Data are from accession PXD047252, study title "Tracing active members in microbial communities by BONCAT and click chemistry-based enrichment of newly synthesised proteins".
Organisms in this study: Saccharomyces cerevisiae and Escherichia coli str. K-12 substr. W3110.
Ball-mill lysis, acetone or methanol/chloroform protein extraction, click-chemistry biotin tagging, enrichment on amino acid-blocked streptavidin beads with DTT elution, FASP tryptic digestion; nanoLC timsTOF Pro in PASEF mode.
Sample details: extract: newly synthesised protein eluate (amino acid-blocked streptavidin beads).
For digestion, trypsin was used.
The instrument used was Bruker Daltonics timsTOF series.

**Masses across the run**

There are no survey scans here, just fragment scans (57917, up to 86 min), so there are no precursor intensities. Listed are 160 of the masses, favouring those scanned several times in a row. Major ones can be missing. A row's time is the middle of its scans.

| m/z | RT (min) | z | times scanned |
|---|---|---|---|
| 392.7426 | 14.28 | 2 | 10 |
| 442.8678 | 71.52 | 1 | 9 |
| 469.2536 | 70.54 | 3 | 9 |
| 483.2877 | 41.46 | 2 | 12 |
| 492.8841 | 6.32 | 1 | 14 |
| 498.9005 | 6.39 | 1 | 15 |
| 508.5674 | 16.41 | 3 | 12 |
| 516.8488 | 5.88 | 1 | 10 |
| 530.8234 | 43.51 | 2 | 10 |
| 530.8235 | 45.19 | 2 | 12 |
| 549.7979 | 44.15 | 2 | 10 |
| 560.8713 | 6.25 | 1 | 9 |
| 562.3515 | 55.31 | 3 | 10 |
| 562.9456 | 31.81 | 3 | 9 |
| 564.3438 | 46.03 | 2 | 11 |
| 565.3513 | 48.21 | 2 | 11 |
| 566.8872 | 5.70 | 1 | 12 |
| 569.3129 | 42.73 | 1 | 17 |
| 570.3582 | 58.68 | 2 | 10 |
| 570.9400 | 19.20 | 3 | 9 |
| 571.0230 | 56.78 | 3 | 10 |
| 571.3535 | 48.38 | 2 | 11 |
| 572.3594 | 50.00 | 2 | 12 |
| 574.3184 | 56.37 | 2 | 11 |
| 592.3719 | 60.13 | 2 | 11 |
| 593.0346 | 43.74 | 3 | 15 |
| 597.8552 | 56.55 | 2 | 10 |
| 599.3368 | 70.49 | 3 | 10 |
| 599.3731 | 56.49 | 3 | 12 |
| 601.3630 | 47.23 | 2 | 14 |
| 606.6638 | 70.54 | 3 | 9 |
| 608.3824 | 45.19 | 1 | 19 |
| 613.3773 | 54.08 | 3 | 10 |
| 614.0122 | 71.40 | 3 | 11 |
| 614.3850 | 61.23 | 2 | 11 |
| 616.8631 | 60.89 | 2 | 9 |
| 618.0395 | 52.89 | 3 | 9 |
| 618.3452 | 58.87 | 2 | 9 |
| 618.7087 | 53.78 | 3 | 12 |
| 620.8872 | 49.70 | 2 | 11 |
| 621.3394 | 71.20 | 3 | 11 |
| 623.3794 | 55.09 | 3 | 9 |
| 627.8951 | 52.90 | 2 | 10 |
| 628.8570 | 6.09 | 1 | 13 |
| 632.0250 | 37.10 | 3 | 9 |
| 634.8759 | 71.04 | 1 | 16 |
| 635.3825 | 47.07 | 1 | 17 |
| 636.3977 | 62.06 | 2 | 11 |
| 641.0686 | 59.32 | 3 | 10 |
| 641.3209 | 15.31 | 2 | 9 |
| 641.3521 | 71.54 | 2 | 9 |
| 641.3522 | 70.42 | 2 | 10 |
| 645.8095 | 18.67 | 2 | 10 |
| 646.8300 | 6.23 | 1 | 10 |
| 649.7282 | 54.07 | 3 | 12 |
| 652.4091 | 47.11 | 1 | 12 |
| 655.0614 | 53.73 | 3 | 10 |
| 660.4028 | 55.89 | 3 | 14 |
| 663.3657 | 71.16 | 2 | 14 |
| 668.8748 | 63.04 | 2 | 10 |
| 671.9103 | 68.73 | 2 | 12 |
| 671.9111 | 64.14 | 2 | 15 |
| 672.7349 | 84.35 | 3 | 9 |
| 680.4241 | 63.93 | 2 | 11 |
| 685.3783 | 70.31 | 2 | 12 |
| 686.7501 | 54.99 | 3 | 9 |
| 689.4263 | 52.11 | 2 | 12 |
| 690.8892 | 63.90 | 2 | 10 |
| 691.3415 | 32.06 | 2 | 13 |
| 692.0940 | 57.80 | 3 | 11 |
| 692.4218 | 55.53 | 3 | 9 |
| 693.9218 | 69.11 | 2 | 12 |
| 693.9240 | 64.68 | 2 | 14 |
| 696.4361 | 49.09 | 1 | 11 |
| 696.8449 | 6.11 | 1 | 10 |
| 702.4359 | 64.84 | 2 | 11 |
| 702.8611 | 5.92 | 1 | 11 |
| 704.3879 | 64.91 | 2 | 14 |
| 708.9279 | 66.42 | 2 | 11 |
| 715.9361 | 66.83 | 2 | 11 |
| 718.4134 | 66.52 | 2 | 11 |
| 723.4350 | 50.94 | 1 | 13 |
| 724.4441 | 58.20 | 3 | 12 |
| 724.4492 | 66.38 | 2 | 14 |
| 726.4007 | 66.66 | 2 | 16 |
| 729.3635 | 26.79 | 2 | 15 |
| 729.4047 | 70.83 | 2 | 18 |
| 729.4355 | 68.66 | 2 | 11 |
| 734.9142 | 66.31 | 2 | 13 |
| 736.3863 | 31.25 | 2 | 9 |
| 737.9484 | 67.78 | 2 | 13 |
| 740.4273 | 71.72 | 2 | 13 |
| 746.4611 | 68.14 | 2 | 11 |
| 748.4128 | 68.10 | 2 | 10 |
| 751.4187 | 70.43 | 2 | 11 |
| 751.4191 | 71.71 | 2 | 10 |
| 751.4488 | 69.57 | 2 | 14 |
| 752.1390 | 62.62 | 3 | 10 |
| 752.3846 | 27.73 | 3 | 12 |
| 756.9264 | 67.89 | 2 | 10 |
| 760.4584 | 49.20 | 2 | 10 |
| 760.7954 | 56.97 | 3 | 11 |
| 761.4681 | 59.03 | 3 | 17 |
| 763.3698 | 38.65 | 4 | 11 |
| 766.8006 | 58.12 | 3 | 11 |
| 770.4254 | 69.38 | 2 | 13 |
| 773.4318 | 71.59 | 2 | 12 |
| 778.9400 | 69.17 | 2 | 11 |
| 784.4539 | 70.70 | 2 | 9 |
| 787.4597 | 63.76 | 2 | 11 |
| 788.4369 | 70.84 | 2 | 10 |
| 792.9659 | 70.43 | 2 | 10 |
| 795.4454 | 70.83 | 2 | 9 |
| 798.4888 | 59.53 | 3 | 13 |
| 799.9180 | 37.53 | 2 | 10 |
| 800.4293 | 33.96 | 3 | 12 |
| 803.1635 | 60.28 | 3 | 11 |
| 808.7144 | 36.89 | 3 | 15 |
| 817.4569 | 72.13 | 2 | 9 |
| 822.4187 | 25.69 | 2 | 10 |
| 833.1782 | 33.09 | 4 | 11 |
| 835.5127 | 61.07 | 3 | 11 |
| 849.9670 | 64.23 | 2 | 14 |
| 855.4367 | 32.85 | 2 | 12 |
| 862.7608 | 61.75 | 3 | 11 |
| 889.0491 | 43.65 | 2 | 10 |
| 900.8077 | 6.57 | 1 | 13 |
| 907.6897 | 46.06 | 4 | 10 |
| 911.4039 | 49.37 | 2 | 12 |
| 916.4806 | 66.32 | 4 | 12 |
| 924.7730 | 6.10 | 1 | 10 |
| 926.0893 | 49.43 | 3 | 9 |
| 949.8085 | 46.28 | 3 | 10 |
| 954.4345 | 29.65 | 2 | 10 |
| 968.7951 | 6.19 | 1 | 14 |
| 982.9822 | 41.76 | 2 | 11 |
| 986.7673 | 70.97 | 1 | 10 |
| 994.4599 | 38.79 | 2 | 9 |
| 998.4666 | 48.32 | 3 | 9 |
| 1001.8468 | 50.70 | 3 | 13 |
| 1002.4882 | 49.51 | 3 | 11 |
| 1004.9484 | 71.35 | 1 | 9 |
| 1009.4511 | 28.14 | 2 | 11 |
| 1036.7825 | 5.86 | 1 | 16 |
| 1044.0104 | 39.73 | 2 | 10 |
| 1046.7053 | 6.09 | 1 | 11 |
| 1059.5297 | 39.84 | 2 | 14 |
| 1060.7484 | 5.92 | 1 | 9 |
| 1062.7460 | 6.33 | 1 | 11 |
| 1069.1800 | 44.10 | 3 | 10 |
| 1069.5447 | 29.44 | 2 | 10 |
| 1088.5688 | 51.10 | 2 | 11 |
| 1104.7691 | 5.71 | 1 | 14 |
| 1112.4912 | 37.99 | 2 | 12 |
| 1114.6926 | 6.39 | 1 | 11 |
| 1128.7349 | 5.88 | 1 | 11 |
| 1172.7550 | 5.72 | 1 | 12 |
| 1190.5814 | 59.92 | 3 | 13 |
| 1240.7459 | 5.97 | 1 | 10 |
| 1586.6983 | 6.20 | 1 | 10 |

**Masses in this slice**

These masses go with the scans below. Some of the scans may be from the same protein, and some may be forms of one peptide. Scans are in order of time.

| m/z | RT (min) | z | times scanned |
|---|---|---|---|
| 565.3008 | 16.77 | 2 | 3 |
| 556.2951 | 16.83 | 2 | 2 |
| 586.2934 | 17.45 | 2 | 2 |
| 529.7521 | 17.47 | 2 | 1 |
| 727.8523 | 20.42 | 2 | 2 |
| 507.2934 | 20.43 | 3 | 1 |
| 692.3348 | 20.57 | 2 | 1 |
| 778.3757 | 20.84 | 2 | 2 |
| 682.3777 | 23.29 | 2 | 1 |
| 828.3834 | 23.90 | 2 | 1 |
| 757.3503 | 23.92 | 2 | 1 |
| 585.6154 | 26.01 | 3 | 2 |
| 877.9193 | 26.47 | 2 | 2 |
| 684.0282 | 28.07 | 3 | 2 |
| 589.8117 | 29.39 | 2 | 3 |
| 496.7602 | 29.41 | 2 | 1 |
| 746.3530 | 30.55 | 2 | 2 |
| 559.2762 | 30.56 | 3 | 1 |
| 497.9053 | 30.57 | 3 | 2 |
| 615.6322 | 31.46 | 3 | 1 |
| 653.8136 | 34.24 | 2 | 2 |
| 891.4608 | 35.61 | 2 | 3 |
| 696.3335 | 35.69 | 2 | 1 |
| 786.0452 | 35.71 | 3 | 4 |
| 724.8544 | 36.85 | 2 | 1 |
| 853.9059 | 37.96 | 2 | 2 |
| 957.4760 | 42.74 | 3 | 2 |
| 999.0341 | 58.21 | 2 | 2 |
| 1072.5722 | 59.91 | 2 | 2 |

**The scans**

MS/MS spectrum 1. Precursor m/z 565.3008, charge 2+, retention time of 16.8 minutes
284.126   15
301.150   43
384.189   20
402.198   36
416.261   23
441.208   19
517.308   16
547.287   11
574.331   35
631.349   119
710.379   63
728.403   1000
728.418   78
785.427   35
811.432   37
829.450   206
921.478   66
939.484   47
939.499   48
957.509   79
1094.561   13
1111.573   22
Candidates:
  TAQTPGGTGALR (99%)
From: Aspartate aminotransferase (aspC, P00509)
Marked peaks: 416.26 -> y4, 517.31 -> y5, 574.33 -> y6, 631.35 -> y7, 728.40 -> y8, 829.45 -> y9, 957.51 -> y10, 301.15 -> b3, 402.20 -> b4, 939.50 -> y10-H2O, 284.13 -> b3-NH3, 384.19 -> b4-H2O, 441.21 -> int(PGGTGA)

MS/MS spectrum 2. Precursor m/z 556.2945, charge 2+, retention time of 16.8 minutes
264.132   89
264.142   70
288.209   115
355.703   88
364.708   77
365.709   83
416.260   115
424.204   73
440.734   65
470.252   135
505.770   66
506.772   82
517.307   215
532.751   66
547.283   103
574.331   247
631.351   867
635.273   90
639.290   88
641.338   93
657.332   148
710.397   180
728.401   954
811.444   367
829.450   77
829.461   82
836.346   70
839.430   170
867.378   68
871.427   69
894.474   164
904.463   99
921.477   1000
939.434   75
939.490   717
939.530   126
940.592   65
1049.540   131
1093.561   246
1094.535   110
Relative to scan 1, the neutral mass is about 18.01 Da lighter. Recurring here: scan 1's y4, y5, y6, y7 and y8. Shifted by that mass: that scan's y9 to 811.44, y10 to 939.49.
Candidates:
  TAQT[Dehydrated]PGGTGALR (90%)
From: Aspartate aminotransferase (aspC, P00509)
Marked peaks: 416.26 -> y4, 517.31 -> y5, 574.33 -> y6, 631.35 -> y7, 728.40 -> y8, 364.71 -> y8++, 811.44 -> y9, 939.49 -> y10, 470.25 -> y10++, 505.77 -> y11++, 710.40 -> y8-H2O, 355.70 -> y8-H2O++, 921.48 -> y10-H2O, 547.28 -> precursor-H2O++

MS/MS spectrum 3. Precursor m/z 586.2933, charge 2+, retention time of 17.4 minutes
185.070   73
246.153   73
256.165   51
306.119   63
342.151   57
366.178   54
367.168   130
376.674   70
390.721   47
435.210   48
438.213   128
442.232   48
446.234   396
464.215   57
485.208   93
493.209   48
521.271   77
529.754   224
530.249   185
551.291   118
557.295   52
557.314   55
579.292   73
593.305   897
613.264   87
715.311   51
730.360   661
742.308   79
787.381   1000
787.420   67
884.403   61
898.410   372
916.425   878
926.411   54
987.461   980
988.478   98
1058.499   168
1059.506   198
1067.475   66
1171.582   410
Candidates:
  LAAEGHFAEAR (99%)
From: 4-hydroxy-tetrahydrodipicolinate synthase (dapA, P63944)
Marked peaks: 246.15 -> y2, 446.23 -> y4, 593.31 -> y5, 730.36 -> y6, 787.38 -> y7, 916.43 -> y8, 987.46 -> y9, 1058.50 -> y10, 529.75 -> y10++, 256.17 -> b3, 442.23 -> b5, 579.29 -> b6, 898.41 -> y8-H2O, 551.29 -> a6, 1171.58 -> precursor, 1059.51 -> y10 M+1

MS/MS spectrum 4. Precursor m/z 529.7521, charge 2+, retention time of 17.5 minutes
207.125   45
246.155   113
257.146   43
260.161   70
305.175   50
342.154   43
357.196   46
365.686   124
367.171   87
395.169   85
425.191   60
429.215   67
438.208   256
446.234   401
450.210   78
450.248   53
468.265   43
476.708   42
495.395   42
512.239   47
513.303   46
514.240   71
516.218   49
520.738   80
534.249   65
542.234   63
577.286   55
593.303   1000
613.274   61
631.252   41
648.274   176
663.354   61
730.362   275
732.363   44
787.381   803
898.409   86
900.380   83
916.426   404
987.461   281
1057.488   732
Against scan 3, the neutral mass is about 113.08 Da lighter. Shared peaks include scan 3's y2, y4, y5, y6, y7, y8 and y9.
Candidates:
  AAEGHFAEAR (99%)
From: 4-hydroxy-tetrahydrodipicolinate synthase (dapA, P63944)
Marked peaks: 246.16 -> y2, 446.23 -> y4, 593.30 -> y5, 730.36 -> y6, 365.69 -> y6++, 787.38 -> y7, 916.43 -> y8, 987.46 -> y9, 613.27 -> b6, 898.41 -> y8-H2O, 342.15 -> int(GHF), 395.17 -> int(AEGH)

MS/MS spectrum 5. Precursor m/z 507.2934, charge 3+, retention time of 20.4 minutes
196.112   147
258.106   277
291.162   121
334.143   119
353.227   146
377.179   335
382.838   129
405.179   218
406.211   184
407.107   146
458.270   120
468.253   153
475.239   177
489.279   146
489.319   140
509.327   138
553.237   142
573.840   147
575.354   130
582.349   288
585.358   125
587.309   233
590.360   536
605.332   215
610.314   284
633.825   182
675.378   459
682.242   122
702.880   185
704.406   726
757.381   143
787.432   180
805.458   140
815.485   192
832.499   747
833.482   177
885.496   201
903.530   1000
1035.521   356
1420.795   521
Candidates:
  VAADFLAKNTSVKR (99%)
From: Aspartate aminotransferase (aspC, P00509)
Marked peaks: 489.32 -> y4, 590.36 -> y5, 704.41 -> y6, 832.50 -> y7, 903.53 -> y8, 582.35 -> y10++, 675.38 -> y12++, 1420.80 -> y13, 815.49 -> y7-NH3, 573.84 -> y10-NH3++, 258.11 -> int(AAD), 405.18 -> int(AADF)

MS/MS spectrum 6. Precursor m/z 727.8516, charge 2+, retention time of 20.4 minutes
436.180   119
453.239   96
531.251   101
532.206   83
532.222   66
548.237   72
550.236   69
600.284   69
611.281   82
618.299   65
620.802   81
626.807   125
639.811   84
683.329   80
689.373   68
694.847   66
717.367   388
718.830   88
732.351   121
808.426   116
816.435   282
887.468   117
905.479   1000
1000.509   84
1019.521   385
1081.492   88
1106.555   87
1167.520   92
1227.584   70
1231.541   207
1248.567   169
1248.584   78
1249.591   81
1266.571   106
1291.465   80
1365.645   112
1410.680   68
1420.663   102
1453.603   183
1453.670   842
Candidates:
  ANYSNPPAHGASVVA (99%)
From: Aspartate aminotransferase (aspC, P00509)
Marked peaks: 808.43 -> y9, 905.48 -> y10, 453.24 -> y10++, 1019.52 -> y11, 1106.56 -> y12, 436.18 -> b4, 1167.52 -> b12, 1266.57 -> b13, 1365.65 -> b14, 683.33 -> b14++, 887.47 -> y10-H2O, 532.21 -> b5-H2O, 1248.57 -> b13-H2O

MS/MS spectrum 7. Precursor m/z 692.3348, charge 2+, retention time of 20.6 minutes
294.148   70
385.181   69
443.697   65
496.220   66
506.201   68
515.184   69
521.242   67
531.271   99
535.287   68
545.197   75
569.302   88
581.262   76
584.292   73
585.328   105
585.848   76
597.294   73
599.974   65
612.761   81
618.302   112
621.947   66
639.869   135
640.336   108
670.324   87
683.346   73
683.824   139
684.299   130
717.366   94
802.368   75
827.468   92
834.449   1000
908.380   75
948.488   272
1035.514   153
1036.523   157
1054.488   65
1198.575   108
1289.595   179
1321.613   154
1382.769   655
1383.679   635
Against scan 6, this peptide measures about 71.03 Da lighter. Shifted by that mass: scan 6's y10 to 834.45 (y9 here), y11 to 948.49 (y10 here), y12 to 1035.51 (y11 here).
Candidates:
  ANYSNPPAHGASVV (90%)
From: Aspartate aminotransferase (aspC, P00509)
Marked peaks: 569.30 -> y6, 640.34 -> y7, 834.45 -> y9, 948.49 -> y10, 1035.51 -> y11, 1198.58 -> y12, 496.22 -> b10-H2O++, 683.82 -> precursor-NH3++, 521.24 -> int(PAHGAS), 1036.52 -> y11 M+1

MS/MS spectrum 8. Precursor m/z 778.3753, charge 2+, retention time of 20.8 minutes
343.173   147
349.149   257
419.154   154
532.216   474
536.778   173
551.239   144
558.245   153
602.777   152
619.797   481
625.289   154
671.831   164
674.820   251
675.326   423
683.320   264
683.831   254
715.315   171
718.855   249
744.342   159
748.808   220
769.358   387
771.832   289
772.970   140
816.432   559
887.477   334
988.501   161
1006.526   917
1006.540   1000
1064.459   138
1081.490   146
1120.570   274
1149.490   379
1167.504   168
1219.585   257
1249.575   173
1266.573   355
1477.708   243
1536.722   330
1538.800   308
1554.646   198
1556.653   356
Against scan 6, this peptide measures about 101.05 Da heavier. The peaks in common include scan 6's b12, b13 and b14++. Moved by the same mass: that scan's y10 to 1006.53 (y11 here), y11 to 1120.57 (y12 here).
Candidates:
  ANYSNPPAHGASVVAT (99%)
From: Aspartate aminotransferase (aspC, P00509)
Marked peaks: 1006.53 -> y11, 1120.57 -> y12, 349.15 -> b3, 744.34 -> b7, 1167.50 -> b12, 1266.57 -> b13, 683.32 -> b14++, 718.86 -> b15++, 988.50 -> y11-H2O, 419.15 -> b4-NH3, 532.22 -> b5-H2O, 1149.49 -> b12-H2O, 1249.58 -> b13-NH3, 625.29 -> b13-NH3++, 674.82 -> b14-NH3++, 769.36 -> precursor-H2O++

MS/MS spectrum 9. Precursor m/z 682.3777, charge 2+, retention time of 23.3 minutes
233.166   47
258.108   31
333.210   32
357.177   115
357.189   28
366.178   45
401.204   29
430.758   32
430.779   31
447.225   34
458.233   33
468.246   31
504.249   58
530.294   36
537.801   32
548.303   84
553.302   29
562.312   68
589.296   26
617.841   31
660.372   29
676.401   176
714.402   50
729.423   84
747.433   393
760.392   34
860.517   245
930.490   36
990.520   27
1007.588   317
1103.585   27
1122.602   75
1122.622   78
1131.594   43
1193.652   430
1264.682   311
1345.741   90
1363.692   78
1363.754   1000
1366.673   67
Candidates:
  VAADFLAKNTSVK (99%)
From: Aspartate aminotransferase (aspC, P00509)
Marked peaks: 333.21 -> y3, 548.30 -> y5, 676.40 -> y6, 747.43 -> y7, 860.52 -> y8, 430.76 -> y8++, 1007.59 -> y9, 1122.62 -> y10, 1193.65 -> y11, 1264.68 -> y12, 357.18 -> b4, 504.25 -> b5, 930.49 -> b9, 530.29 -> y5-H2O, 729.42 -> y7-H2O, 553.30 -> y10-NH3++, 1363.75 -> precursor, 258.11 -> int(AAD), 447.23 -> int(ADFL)

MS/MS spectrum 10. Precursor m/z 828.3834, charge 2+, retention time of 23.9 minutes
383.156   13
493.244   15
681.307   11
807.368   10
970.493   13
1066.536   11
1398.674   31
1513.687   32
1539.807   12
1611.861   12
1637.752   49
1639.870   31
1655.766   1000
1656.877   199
Candidates:
  AADSETVDRAFSQMK (60%)
From: Aspartate aminotransferase (aspC, P00509), if the peptide is right
Marked peaks: 493.24 -> y4, 1398.67 -> y12, 1513.69 -> y13, 681.31 -> b13-NH3++, 1655.77 -> precursor

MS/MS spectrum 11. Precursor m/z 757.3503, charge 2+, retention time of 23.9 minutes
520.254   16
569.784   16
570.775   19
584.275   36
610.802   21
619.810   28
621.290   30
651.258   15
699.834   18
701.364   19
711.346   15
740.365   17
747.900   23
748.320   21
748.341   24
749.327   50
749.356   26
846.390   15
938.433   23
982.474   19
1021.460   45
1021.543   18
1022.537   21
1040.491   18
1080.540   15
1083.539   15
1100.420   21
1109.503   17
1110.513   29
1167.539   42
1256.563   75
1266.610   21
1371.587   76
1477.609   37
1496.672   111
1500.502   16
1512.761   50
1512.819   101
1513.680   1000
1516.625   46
Candidates:
  DSETVDRAFSQMK (65%)
From: Aspartate aminotransferase (aspC, P00509), if the peptide is right
Marked peaks: 711.35 -> y6, 982.47 -> y8, 699.83 -> y12++, 1021.46 -> b9, 748.34 -> precursor-H2O++

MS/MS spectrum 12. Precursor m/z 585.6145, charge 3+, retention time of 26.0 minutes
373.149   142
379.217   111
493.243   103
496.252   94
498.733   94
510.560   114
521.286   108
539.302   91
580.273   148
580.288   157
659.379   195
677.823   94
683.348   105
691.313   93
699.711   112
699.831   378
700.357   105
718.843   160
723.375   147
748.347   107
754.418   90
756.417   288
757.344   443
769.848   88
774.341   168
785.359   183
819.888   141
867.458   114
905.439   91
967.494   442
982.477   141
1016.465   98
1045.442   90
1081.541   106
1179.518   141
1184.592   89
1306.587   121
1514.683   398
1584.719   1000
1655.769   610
Candidates:
  VAADSETVDRAFSQMK (99%)
From: Aspartate aminotransferase (aspC, P00509)
Marked peaks: 493.24 -> y4, 867.46 -> y7, 982.48 -> y8, 1081.54 -> y9, 699.83 -> y12++, 757.34 -> y13++, 1584.72 -> y14, 1655.77 -> y15, 691.31 -> y12-NH3++, 748.35 -> y13-H2O++, 819.89 -> y15-NH3++

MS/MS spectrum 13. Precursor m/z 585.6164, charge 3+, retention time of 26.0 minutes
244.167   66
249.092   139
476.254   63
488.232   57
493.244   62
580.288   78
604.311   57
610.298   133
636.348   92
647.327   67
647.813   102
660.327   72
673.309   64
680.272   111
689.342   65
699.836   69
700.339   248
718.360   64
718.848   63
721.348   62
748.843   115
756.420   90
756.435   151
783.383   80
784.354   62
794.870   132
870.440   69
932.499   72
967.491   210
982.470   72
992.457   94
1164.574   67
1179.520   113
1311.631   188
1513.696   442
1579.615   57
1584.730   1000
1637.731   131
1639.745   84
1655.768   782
Same precursor as scan 12 and at about the same time. Recurring here: that scan's y4, y8, y12++, y14 and y15.
Candidates:
  VAADSETVDRAFSQMK (90%)
From: Aspartate aminotransferase (aspC, P00509)
Marked peaks: 493.24 -> y4, 982.47 -> y8, 1311.63 -> y11, 699.84 -> y12++, 1513.70 -> y13, 1584.73 -> y14, 1655.77 -> y15, 1164.57 -> y10-H2O, 647.81 -> y11-NH3++, 748.84 -> y13-NH3++, 784.35 -> y14-NH3++

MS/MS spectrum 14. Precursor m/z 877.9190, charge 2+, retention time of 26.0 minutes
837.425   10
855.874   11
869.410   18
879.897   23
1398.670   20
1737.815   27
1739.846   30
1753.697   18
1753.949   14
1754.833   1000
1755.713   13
Candidates:
  VAADSETVDRAFSQMK (60%)
From: Aspartate aminotransferase (aspC, P00509), if the peptide is right
Marked peaks: 1398.67 -> y12, 869.41 -> precursor-NH3++, 1754.83 -> precursor

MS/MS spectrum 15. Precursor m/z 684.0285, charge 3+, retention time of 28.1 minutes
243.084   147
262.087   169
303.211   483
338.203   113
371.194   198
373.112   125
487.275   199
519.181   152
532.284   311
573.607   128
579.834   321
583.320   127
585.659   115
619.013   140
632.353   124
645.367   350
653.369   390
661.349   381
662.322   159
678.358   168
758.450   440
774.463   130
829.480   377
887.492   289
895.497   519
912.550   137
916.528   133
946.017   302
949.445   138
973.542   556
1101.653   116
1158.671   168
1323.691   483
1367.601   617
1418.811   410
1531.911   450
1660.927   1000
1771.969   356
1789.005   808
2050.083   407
Candidates:
  C[Carbamidomethyl]TQELLFGKGSALINDKR (99%)
From: Aspartate aminotransferase (aspC, P00509)
Marked peaks: 303.21 -> y2, 532.28 -> y4, 645.37 -> y5, 758.45 -> y6, 829.48 -> y7, 916.53 -> y8, 973.54 -> y9, 487.28 -> y9++, 1101.65 -> y10, 1158.67 -> y11, 579.83 -> y11++, 653.37 -> y12++, 1418.81 -> y13, 1531.91 -> y14, 1660.93 -> y15, 1789.01 -> y16, 262.09 -> b2, 519.18 -> b4, 949.45 -> b8, 1771.97 -> y16-NH3, 373.11 -> b3-NH3, 678.36 -> precursor-NH3+++, 2050.08 -> precursor, 371.19 -> int(QEL)

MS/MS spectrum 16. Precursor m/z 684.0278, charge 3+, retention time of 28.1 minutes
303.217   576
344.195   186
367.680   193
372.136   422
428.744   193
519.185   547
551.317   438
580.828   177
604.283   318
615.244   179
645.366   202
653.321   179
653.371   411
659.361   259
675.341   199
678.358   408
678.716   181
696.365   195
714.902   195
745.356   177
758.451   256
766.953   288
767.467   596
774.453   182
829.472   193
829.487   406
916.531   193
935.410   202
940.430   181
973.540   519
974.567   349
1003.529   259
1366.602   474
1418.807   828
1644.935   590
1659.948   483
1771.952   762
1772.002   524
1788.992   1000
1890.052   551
The same precursor as scan 15 and at about the same time. Shared peaks include scan 15's y5, y6, y7, y8, y9, y12++, y13 and y16.
Candidates:
  C[Carbamidomethyl]TQELLFGKGSALINDKR (99%)
From: Aspartate aminotransferase (aspC, P00509)
Marked peaks: 303.22 -> y2, 645.37 -> y5, 758.45 -> y6, 829.49 -> y7, 916.53 -> y8, 973.54 -> y9, 551.32 -> y10++, 653.37 -> y12++, 1418.81 -> y13, 1788.99 -> y16, 1890.05 -> y17, 519.19 -> b4, 745.36 -> b6, 1771.95 -> y16-NH3, 372.14 -> b3-H2O, 615.24 -> b5-NH3, 678.36 -> precursor-NH3+++, 344.20 -> int(KGSA)

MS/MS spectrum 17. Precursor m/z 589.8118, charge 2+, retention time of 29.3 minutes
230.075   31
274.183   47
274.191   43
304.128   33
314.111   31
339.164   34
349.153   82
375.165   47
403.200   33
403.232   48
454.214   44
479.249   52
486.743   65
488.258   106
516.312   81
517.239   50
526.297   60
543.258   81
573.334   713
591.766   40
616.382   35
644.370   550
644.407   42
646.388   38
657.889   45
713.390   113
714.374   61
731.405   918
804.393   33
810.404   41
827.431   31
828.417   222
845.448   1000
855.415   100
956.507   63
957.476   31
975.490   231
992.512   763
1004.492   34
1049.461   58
Candidates:
  SVFNSAGLEVR (99%)
From: Aspartate aminotransferase (aspC, P00509)
Marked peaks: 274.19 -> y2, 403.23 -> y3, 516.31 -> y4, 573.33 -> y5, 644.37 -> y6, 731.41 -> y7, 845.45 -> y8, 992.51 -> y9, 1004.49 -> b10, 713.39 -> y7-H2O, 714.37 -> y7-NH3, 827.43 -> y8-H2O, 828.42 -> y8-NH3, 975.49 -> y9-NH3, 517.24 -> b5-H2O

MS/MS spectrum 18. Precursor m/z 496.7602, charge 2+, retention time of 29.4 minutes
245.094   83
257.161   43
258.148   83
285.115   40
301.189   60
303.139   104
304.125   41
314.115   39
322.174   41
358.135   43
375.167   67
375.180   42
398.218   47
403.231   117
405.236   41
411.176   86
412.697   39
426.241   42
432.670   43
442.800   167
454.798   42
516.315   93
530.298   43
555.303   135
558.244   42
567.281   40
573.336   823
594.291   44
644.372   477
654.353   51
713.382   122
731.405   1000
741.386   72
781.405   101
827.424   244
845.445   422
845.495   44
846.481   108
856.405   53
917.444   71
Relative to scan 17, this peptide measures about 186.10 Da lighter. Shared peaks include that scan's y3, y4, y5, y6, y7 and y8.
Candidates:
  FNSAGLEVR (99%)
From: Aspartate aminotransferase (aspC, P00509)
Marked peaks: 403.23 -> y3, 516.32 -> y4, 573.34 -> y5, 644.37 -> y6, 731.41 -> y7, 845.45 -> y8, 257.16 -> y2-NH3, 245.09 -> b2-NH3

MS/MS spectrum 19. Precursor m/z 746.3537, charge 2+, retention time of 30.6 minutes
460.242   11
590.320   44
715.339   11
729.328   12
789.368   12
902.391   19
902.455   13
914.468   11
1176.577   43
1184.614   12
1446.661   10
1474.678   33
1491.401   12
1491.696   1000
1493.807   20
Candidates:
  WEQELTDMRQR (90%)
From: Aspartate aminotransferase (aspC, P00509)
Marked peaks: 590.32 -> y4, 460.24 -> y7++, 1176.58 -> y9, 902.39 -> b7, 789.37 -> y6-NH3, 902.46 -> y7-NH3, 1491.70 -> precursor

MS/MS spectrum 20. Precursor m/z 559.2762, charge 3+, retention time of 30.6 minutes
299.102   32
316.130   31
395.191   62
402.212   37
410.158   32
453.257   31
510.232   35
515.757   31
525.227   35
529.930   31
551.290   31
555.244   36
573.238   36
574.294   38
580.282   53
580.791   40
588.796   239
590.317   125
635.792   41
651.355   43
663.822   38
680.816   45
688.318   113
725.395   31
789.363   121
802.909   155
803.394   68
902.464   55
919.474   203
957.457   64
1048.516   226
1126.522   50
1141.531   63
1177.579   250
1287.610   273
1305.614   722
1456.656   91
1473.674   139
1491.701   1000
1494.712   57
Candidates:
  AIWEQELTDMRQR (99%)
From: Aspartate aminotransferase (aspC, P00509)
Marked peaks: 590.32 -> y4, 919.47 -> y7, 1048.52 -> y8, 588.80 -> y9++, 1305.61 -> y10, 1491.70 -> y11, 688.32 -> y5-NH3, 789.36 -> y6-NH3, 395.19 -> y6-NH3++, 902.46 -> y7-NH3, 515.76 -> y8-H2O++, 580.28 -> y9-NH3++, 1287.61 -> y10-H2O, 1473.67 -> y11-H2O, 316.13 -> int(WE)

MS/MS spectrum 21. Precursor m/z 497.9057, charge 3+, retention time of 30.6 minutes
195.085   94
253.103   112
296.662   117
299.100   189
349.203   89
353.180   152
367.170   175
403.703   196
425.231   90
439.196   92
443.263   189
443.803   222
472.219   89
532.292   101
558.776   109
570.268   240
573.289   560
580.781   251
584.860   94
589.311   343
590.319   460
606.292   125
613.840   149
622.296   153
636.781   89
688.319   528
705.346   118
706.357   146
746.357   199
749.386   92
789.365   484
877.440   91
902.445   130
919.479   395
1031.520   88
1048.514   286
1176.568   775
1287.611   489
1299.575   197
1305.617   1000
Compared with scan 20, this peptide measures about 184.11 Da lighter. The peaks in common include that scan's y4, y7, y8 and y10.
Candidates:
  WEQELTDMRQR (99%)
From: Aspartate aminotransferase (aspC, P00509)
Marked peaks: 590.32 -> y4, 705.35 -> y5, 353.18 -> y5++, 403.70 -> y6++, 919.48 -> y7, 1048.51 -> y8, 1176.57 -> y9, 1305.62 -> y10, 573.29 -> y4-NH3, 688.32 -> y5-NH3, 789.37 -> y6-NH3, 902.45 -> y7-NH3, 1287.61 -> y10-H2O, 1299.58 -> b10-H2O, 746.36 -> precursor++

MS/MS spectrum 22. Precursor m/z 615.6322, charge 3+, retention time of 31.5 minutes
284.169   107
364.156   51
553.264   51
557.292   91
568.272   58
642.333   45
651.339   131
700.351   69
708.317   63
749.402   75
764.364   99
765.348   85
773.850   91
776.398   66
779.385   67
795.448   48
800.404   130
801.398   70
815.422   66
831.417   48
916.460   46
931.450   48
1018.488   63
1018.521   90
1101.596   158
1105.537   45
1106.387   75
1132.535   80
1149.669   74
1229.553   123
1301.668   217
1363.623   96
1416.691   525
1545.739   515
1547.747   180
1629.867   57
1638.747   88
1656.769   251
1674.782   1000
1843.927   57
Candidates:
  GLEEDAEGLRAFAAMHK (90%)
From: Aspartate aminotransferase (aspC, P00509)
Marked peaks: 284.17 -> y2, 557.29 -> y5, 1101.60 -> y10, 1301.67 -> y12, 651.34 -> y12++, 1416.69 -> y13, 1545.74 -> y14, 1674.78 -> y15, 642.33 -> y12-H2O++, 700.35 -> y13-NH3++, 764.36 -> y14-H2O++, 1656.77 -> y15-H2O

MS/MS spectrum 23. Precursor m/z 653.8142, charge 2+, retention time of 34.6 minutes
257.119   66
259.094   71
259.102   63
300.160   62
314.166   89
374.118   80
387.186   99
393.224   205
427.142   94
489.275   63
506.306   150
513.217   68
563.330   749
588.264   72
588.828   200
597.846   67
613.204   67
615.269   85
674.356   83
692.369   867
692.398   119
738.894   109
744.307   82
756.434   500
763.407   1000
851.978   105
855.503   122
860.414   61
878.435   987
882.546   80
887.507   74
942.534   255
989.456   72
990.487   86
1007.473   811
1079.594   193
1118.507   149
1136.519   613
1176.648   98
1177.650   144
Relative to scan 22, the neutral mass is about 538.26 Da lighter. Moved by the same mass: scan 22's y10 to 563.33 (y5 here), y12 to 763.41 (y7 here), y13 to 878.44 (y8 here), y14 to 1007.47 (y9 here), y15 to 1136.52 (y10 here).
Candidates:
  GLEEDAEGLRAF (99%)
From: Aspartate aminotransferase (aspC, P00509)
Marked peaks: 393.22 -> y3, 506.31 -> y4, 563.33 -> y5, 692.37 -> y6, 763.41 -> y7, 878.44 -> y8, 1007.47 -> y9, 1136.52 -> y10, 300.16 -> b3, 615.27 -> b6, 744.31 -> b7, 489.28 -> y4-NH3, 674.36 -> y6-H2O, 860.41 -> y8-H2O, 989.46 -> y9-H2O, 1118.51 -> y10-H2O, 259.09 -> int(EE), 374.12 -> int(EED)

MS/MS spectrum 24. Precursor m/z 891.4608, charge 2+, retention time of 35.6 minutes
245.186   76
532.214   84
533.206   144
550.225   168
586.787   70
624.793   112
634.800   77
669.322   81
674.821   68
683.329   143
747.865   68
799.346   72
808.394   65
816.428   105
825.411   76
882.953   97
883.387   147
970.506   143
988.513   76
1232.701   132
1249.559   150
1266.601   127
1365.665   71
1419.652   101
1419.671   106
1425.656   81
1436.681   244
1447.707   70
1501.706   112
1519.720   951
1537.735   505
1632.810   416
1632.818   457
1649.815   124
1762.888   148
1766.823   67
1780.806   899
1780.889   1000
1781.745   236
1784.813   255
Compared with scan 6, this peptide measures about 327.22 Da heavier. Recurring here: scan 6's b14 and b14++. Moved by the same mass: scan 6's y10 to 1232.70 (y13 here).
Candidates:
  ANYSNPPAHGASVVATIL (90%)
From: Aspartate aminotransferase (aspC, P00509)
Marked peaks: 245.19 -> y2, 1232.70 -> y13, 550.23 -> b5, 1266.60 -> b13, 1365.67 -> b14, 683.33 -> b14++, 1436.68 -> b15, 1537.74 -> b16, 532.21 -> b5-H2O, 533.21 -> b5-NH3, 1249.56 -> b13-NH3, 624.79 -> b13-H2O++, 674.82 -> b14-NH3++, 1419.67 -> b15-NH3, 1519.72 -> b16-H2O, 1632.81 -> b17-H2O, 882.95 -> precursor-NH3++

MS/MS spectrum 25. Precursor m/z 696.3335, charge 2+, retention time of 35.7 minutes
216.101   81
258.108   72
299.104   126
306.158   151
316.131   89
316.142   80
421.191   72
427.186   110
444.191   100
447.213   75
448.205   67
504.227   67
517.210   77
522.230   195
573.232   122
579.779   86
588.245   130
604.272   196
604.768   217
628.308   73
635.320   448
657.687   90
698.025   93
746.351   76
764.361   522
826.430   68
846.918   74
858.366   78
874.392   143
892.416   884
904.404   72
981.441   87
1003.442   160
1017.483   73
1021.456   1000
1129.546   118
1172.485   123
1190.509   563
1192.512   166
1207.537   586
Relative to scan 20, this peptide measures about 284.15 Da lighter. Moved by the same mass: that scan's y4 to 306.16 (y2 here), y7 to 635.32 (y5 here), y8 to 764.36 (y6 here), y10 to 1021.46 (y8 here), y11 to 1207.54 (y9 here).
Candidates:
  AIWEQELTDMR (99%)
From: Aspartate aminotransferase (aspC, P00509)
Marked peaks: 306.16 -> y2, 421.19 -> y3, 522.23 -> y4, 635.32 -> y5, 764.36 -> y6, 892.42 -> y7, 1021.46 -> y8, 1207.54 -> y9, 604.27 -> y9++, 628.31 -> b5, 504.23 -> y4-H2O, 746.35 -> y6-H2O, 874.39 -> y7-H2O, 1003.44 -> y8-H2O, 1190.51 -> y9-NH3, 258.11 -> int(EQ), 316.13 -> int(WE), 573.23 -> int(WEQE), 604.77 -> y9++ M+1

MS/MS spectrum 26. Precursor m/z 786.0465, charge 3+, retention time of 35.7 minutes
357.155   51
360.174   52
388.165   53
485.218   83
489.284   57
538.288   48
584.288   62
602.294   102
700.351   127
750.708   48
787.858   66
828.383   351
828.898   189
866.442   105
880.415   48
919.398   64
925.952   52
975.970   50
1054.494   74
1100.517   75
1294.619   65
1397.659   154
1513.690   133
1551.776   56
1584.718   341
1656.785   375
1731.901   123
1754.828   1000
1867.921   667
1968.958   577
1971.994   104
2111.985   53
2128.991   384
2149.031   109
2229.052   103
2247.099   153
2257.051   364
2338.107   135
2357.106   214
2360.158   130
Relative to scan 13, this peptide measures about 601.29 Da heavier. Shared peaks include scan 13's y13 and y14. Shifted by that mass: scan 13's y15 to 2257.05 (y21 here).
Candidates:
  VGAC[Carbamidomethyl]TLVAADSETVDRAFSQMK (90%)
From: Aspartate aminotransferase (aspC, P00509)
Marked peaks: 1513.69 -> y13, 1584.72 -> y14, 828.38 -> y15++, 1754.83 -> y16, 1867.92 -> y17, 1968.96 -> y18, 2128.99 -> y19, 1100.52 -> y20++, 2257.05 -> y21, 388.17 -> b4, 602.29 -> b6, 975.97 -> b19++, 925.95 -> y17-NH3++, 2111.99 -> y19-NH3, 584.29 -> b6-H2O

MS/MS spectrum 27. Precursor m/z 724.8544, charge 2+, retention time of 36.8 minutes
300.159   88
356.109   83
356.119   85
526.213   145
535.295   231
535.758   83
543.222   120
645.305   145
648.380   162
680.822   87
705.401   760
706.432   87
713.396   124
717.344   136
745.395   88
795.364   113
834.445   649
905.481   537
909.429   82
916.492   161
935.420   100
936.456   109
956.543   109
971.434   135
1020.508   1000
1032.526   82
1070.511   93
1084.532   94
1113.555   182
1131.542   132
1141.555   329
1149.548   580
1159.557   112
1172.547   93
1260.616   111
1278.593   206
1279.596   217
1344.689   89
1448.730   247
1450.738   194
Compared with scan 23, the neutral mass is about 142.08 Da heavier. Shifted by that mass: that scan's y3 to 535.30 (y5 here), y4 to 648.38 (y6 here), y5 to 705.40 (y7 here), y6 to 834.45 (y8 here), y7 to 905.48 (y9 here).
Candidates:
  GLEEDAEGLRAFAA (99%)
From: Aspartate aminotransferase (aspC, P00509)
Marked peaks: 535.30 -> y5, 648.38 -> y6, 705.40 -> y7, 834.45 -> y8, 905.48 -> y9, 1020.51 -> y10, 1149.55 -> y11, 1278.59 -> y12, 1070.51 -> b10, 535.76 -> b10++, 1141.56 -> b11, 1131.54 -> y11-H2O, 526.21 -> b5-H2O, 1113.56 -> a11, 1279.60 -> y12 M+1

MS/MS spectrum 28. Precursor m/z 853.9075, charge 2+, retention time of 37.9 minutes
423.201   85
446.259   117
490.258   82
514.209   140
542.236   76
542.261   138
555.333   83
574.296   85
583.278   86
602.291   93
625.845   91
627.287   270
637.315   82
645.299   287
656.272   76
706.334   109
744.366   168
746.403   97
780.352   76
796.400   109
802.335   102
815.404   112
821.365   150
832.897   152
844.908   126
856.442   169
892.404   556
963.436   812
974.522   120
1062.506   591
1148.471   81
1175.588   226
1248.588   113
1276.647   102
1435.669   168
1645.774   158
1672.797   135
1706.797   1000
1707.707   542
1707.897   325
Candidates:
  [Carbamyl]-VGAC[Carbamidomethyl]TLVAADSETVDR (70%)
From: Aspartate aminotransferase (aspC, P00509), if the peptide is right
Marked peaks: 490.26 -> y4, 706.33 -> y6, 821.37 -> y7, 892.40 -> y8, 963.44 -> y9, 1062.51 -> y10, 1175.59 -> y11, 1276.65 -> y12, 645.30 -> b6, 744.37 -> b7, 815.40 -> b8, 514.21 -> b5-H2O, 627.29 -> b6-H2O, 844.91 -> precursor-H2O++, 1706.80 -> precursor

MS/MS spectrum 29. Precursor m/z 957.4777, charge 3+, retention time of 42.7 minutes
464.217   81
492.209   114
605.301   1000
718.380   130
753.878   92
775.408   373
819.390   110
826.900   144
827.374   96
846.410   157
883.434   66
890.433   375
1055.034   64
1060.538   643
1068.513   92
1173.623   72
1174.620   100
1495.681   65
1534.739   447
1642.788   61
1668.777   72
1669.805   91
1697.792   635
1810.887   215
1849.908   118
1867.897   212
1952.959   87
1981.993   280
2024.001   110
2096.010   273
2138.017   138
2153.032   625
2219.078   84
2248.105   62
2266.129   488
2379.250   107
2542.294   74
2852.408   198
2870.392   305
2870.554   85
Candidates:
  AEQYLLENETTKNYLGIDGIPEFGR (99%)
From: Aspartate aminotransferase (aspC, P00509)
Marked peaks: 775.41 -> y7, 890.43 -> y8, 1060.54 -> y10, 1173.62 -> y11, 2024.00 -> y18, 2379.25 -> y21, 2542.29 -> y22, 492.21 -> b4, 605.30 -> b5, 718.38 -> b6, 1534.74 -> b13, 1697.79 -> b14, 1810.89 -> b15, 1867.90 -> b16, 2096.01 -> b18, 2153.03 -> b19, 2266.13 -> b20, 1849.91 -> b16-H2O, 1068.51 -> b19-NH3++, 2248.11 -> b20-H2O, 1669.81 -> a14, 1174.62 -> y11 M+1

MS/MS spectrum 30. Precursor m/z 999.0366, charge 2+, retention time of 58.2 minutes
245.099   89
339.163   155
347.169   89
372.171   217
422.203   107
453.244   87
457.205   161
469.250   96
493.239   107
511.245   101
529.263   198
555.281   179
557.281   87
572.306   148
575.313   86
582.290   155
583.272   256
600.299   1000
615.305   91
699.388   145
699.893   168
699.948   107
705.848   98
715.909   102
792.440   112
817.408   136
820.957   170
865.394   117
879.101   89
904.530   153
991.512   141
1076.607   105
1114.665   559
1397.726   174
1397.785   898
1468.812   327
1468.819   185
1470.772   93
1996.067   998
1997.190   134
Candidates:
  ENITAAPADPILGLADLFR (90%)
From: Aspartate aminotransferase (aspC, P00509)
Marked peaks: 904.53 -> y8, 1114.67 -> y10, 1397.79 -> y13, 699.39 -> y13++, 1468.82 -> y14, 820.96 -> y16++, 529.26 -> b5, 600.30 -> b6, 339.16 -> b3-H2O, 582.29 -> b6-H2O, 583.27 -> b6-NH3, 572.31 -> a6, 699.89 -> y13++ M+1

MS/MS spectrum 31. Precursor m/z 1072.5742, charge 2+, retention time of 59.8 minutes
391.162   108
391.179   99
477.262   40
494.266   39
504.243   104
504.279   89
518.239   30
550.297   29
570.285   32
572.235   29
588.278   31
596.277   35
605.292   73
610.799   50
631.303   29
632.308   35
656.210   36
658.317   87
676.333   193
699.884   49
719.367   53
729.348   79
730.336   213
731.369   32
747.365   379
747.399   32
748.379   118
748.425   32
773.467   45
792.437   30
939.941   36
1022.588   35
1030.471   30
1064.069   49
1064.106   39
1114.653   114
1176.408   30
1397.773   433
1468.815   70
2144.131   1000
Compared with scan 30, the neutral mass is about 147.08 Da heavier. Recurring here: scan 30's y10, y13 and y14. Moved by the same mass: that scan's b5 to 676.33 (b6 here), b6 to 747.37 (b7 here).
Candidates:
  FENITAAPADPILGLADLFR (90%)
From: Aspartate aminotransferase (aspC, P00509)
Marked peaks: 550.30 -> y4, 1114.65 -> y10, 1397.77 -> y13, 1468.82 -> y14, 391.16 -> b3, 504.24 -> b4, 605.29 -> b5, 676.33 -> b6, 747.37 -> b7, 1030.47 -> b10, 658.32 -> b6-H2O, 729.35 -> b7-H2O, 730.34 -> b7-NH3, 719.37 -> a7, 1064.07 -> precursor-NH3++, 2144.13 -> precursor

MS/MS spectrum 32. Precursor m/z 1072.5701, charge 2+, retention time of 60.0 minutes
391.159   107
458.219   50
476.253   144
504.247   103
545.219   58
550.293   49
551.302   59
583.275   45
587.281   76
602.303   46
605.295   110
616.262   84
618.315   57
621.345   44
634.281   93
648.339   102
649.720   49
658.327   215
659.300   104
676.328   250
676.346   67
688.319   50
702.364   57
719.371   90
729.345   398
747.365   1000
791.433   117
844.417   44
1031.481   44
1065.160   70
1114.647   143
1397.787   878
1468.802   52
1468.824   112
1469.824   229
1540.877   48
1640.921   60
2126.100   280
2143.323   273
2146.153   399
The same precursor as scan 31 and at about the same time. The peaks in common include that scan's b4, b5, b6, b7, y4, y10, y13 and y14.
Candidates:
  FENITAAPADPILGLADLFR (99%)
From: Aspartate aminotransferase (aspC, P00509)
Marked peaks: 550.29 -> y4, 621.35 -> y5, 791.43 -> y7, 1114.65 -> y10, 1397.79 -> y13, 1468.82 -> y14, 1640.92 -> y16, 391.16 -> b3, 504.25 -> b4, 605.30 -> b5, 676.33 -> b6, 747.37 -> b7, 844.42 -> b8, 587.28 -> b5-H2O, 658.33 -> b6-H2O, 659.30 -> b6-NH3, 729.35 -> b7-H2O, 476.25 -> a4, 719.37 -> a7

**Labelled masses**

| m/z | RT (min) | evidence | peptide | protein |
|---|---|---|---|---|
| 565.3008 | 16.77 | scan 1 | TAQTPGGTGALR | aspC |
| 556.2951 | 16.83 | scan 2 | TAQT[Dehydrated]PGGTGALR | aspC |
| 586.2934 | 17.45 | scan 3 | LAAEGHFAEAR | dapA |
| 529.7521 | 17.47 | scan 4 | AAEGHFAEAR | dapA |
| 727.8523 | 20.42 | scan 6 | ANYSNPPAHGASVVA | aspC |
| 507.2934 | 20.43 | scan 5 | VAADFLAKNTSVKR | aspC |
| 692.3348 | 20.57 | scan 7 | ANYSNPPAHGASVV | aspC |
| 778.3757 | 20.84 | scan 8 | ANYSNPPAHGASVVAT | aspC |
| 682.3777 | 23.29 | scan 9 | VAADFLAKNTSVK | aspC |
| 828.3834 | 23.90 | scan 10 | AADSETVDRAFSQMK (uncertain) | aspC, if the peptide is right |
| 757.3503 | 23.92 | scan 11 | DSETVDRAFSQMK (uncertain) | aspC, if the peptide is right |
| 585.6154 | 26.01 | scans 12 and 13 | VAADSETVDRAFSQMK | aspC |
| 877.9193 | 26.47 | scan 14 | VAADSETVDRAFSQMK (uncertain) | aspC, if the peptide is right |
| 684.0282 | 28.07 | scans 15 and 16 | C[Carbamidomethyl]TQELLFGKGSALINDKR | aspC |
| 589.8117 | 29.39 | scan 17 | SVFNSAGLEVR | aspC |
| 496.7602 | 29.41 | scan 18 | FNSAGLEVR | aspC |
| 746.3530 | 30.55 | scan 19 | WEQELTDMRQR | aspC |
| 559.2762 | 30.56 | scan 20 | AIWEQELTDMRQR | aspC |
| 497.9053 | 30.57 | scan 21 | WEQELTDMRQR | aspC |
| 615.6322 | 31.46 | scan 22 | GLEEDAEGLRAFAAMHK | aspC |
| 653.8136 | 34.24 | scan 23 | GLEEDAEGLRAF | aspC |
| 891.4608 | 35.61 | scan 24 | ANYSNPPAHGASVVATIL | aspC |
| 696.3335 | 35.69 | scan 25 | AIWEQELTDMR | aspC |
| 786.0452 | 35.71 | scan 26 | VGAC[Carbamidomethyl]TLVAADSETVDRAFSQMK | aspC |
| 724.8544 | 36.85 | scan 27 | GLEEDAEGLRAFAA | aspC |
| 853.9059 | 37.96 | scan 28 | [Carbamyl]-VGAC[Carbamidomethyl]TLVAADSETVDR (uncertain) | aspC, if the peptide is right |
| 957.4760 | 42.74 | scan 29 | AEQYLLENETTKNYLGIDGIPEFGR | aspC |
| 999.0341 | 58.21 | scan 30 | ENITAAPADPILGLADLFR | aspC |
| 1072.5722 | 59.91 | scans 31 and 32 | FENITAAPADPILGLADLFR | aspC |

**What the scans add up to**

- Scans 1, 2, 5, 6, 7, 8, 9, 12, 13, 15, 16, 17, 18, 19, 20, 21, 22, 23, 24, 25, 26, 27, 29, 30, 31 and 32: 21 peptides of Aspartate aminotransferase (aspC, P00509). These scans cover residues 2-21, 52-94, 97-122, 135-145, 220-236, 255-276, 281-298 and 305-317 of its 396 residues. Scans 10, 11, 14 and 28 may belong here too.
- Scans 3 and 4: 2 peptides of 4-hydroxy-tetrahydrodipicolinate synthase (dapA, P63944). These scans cover residues 220-230 of its 292 residues.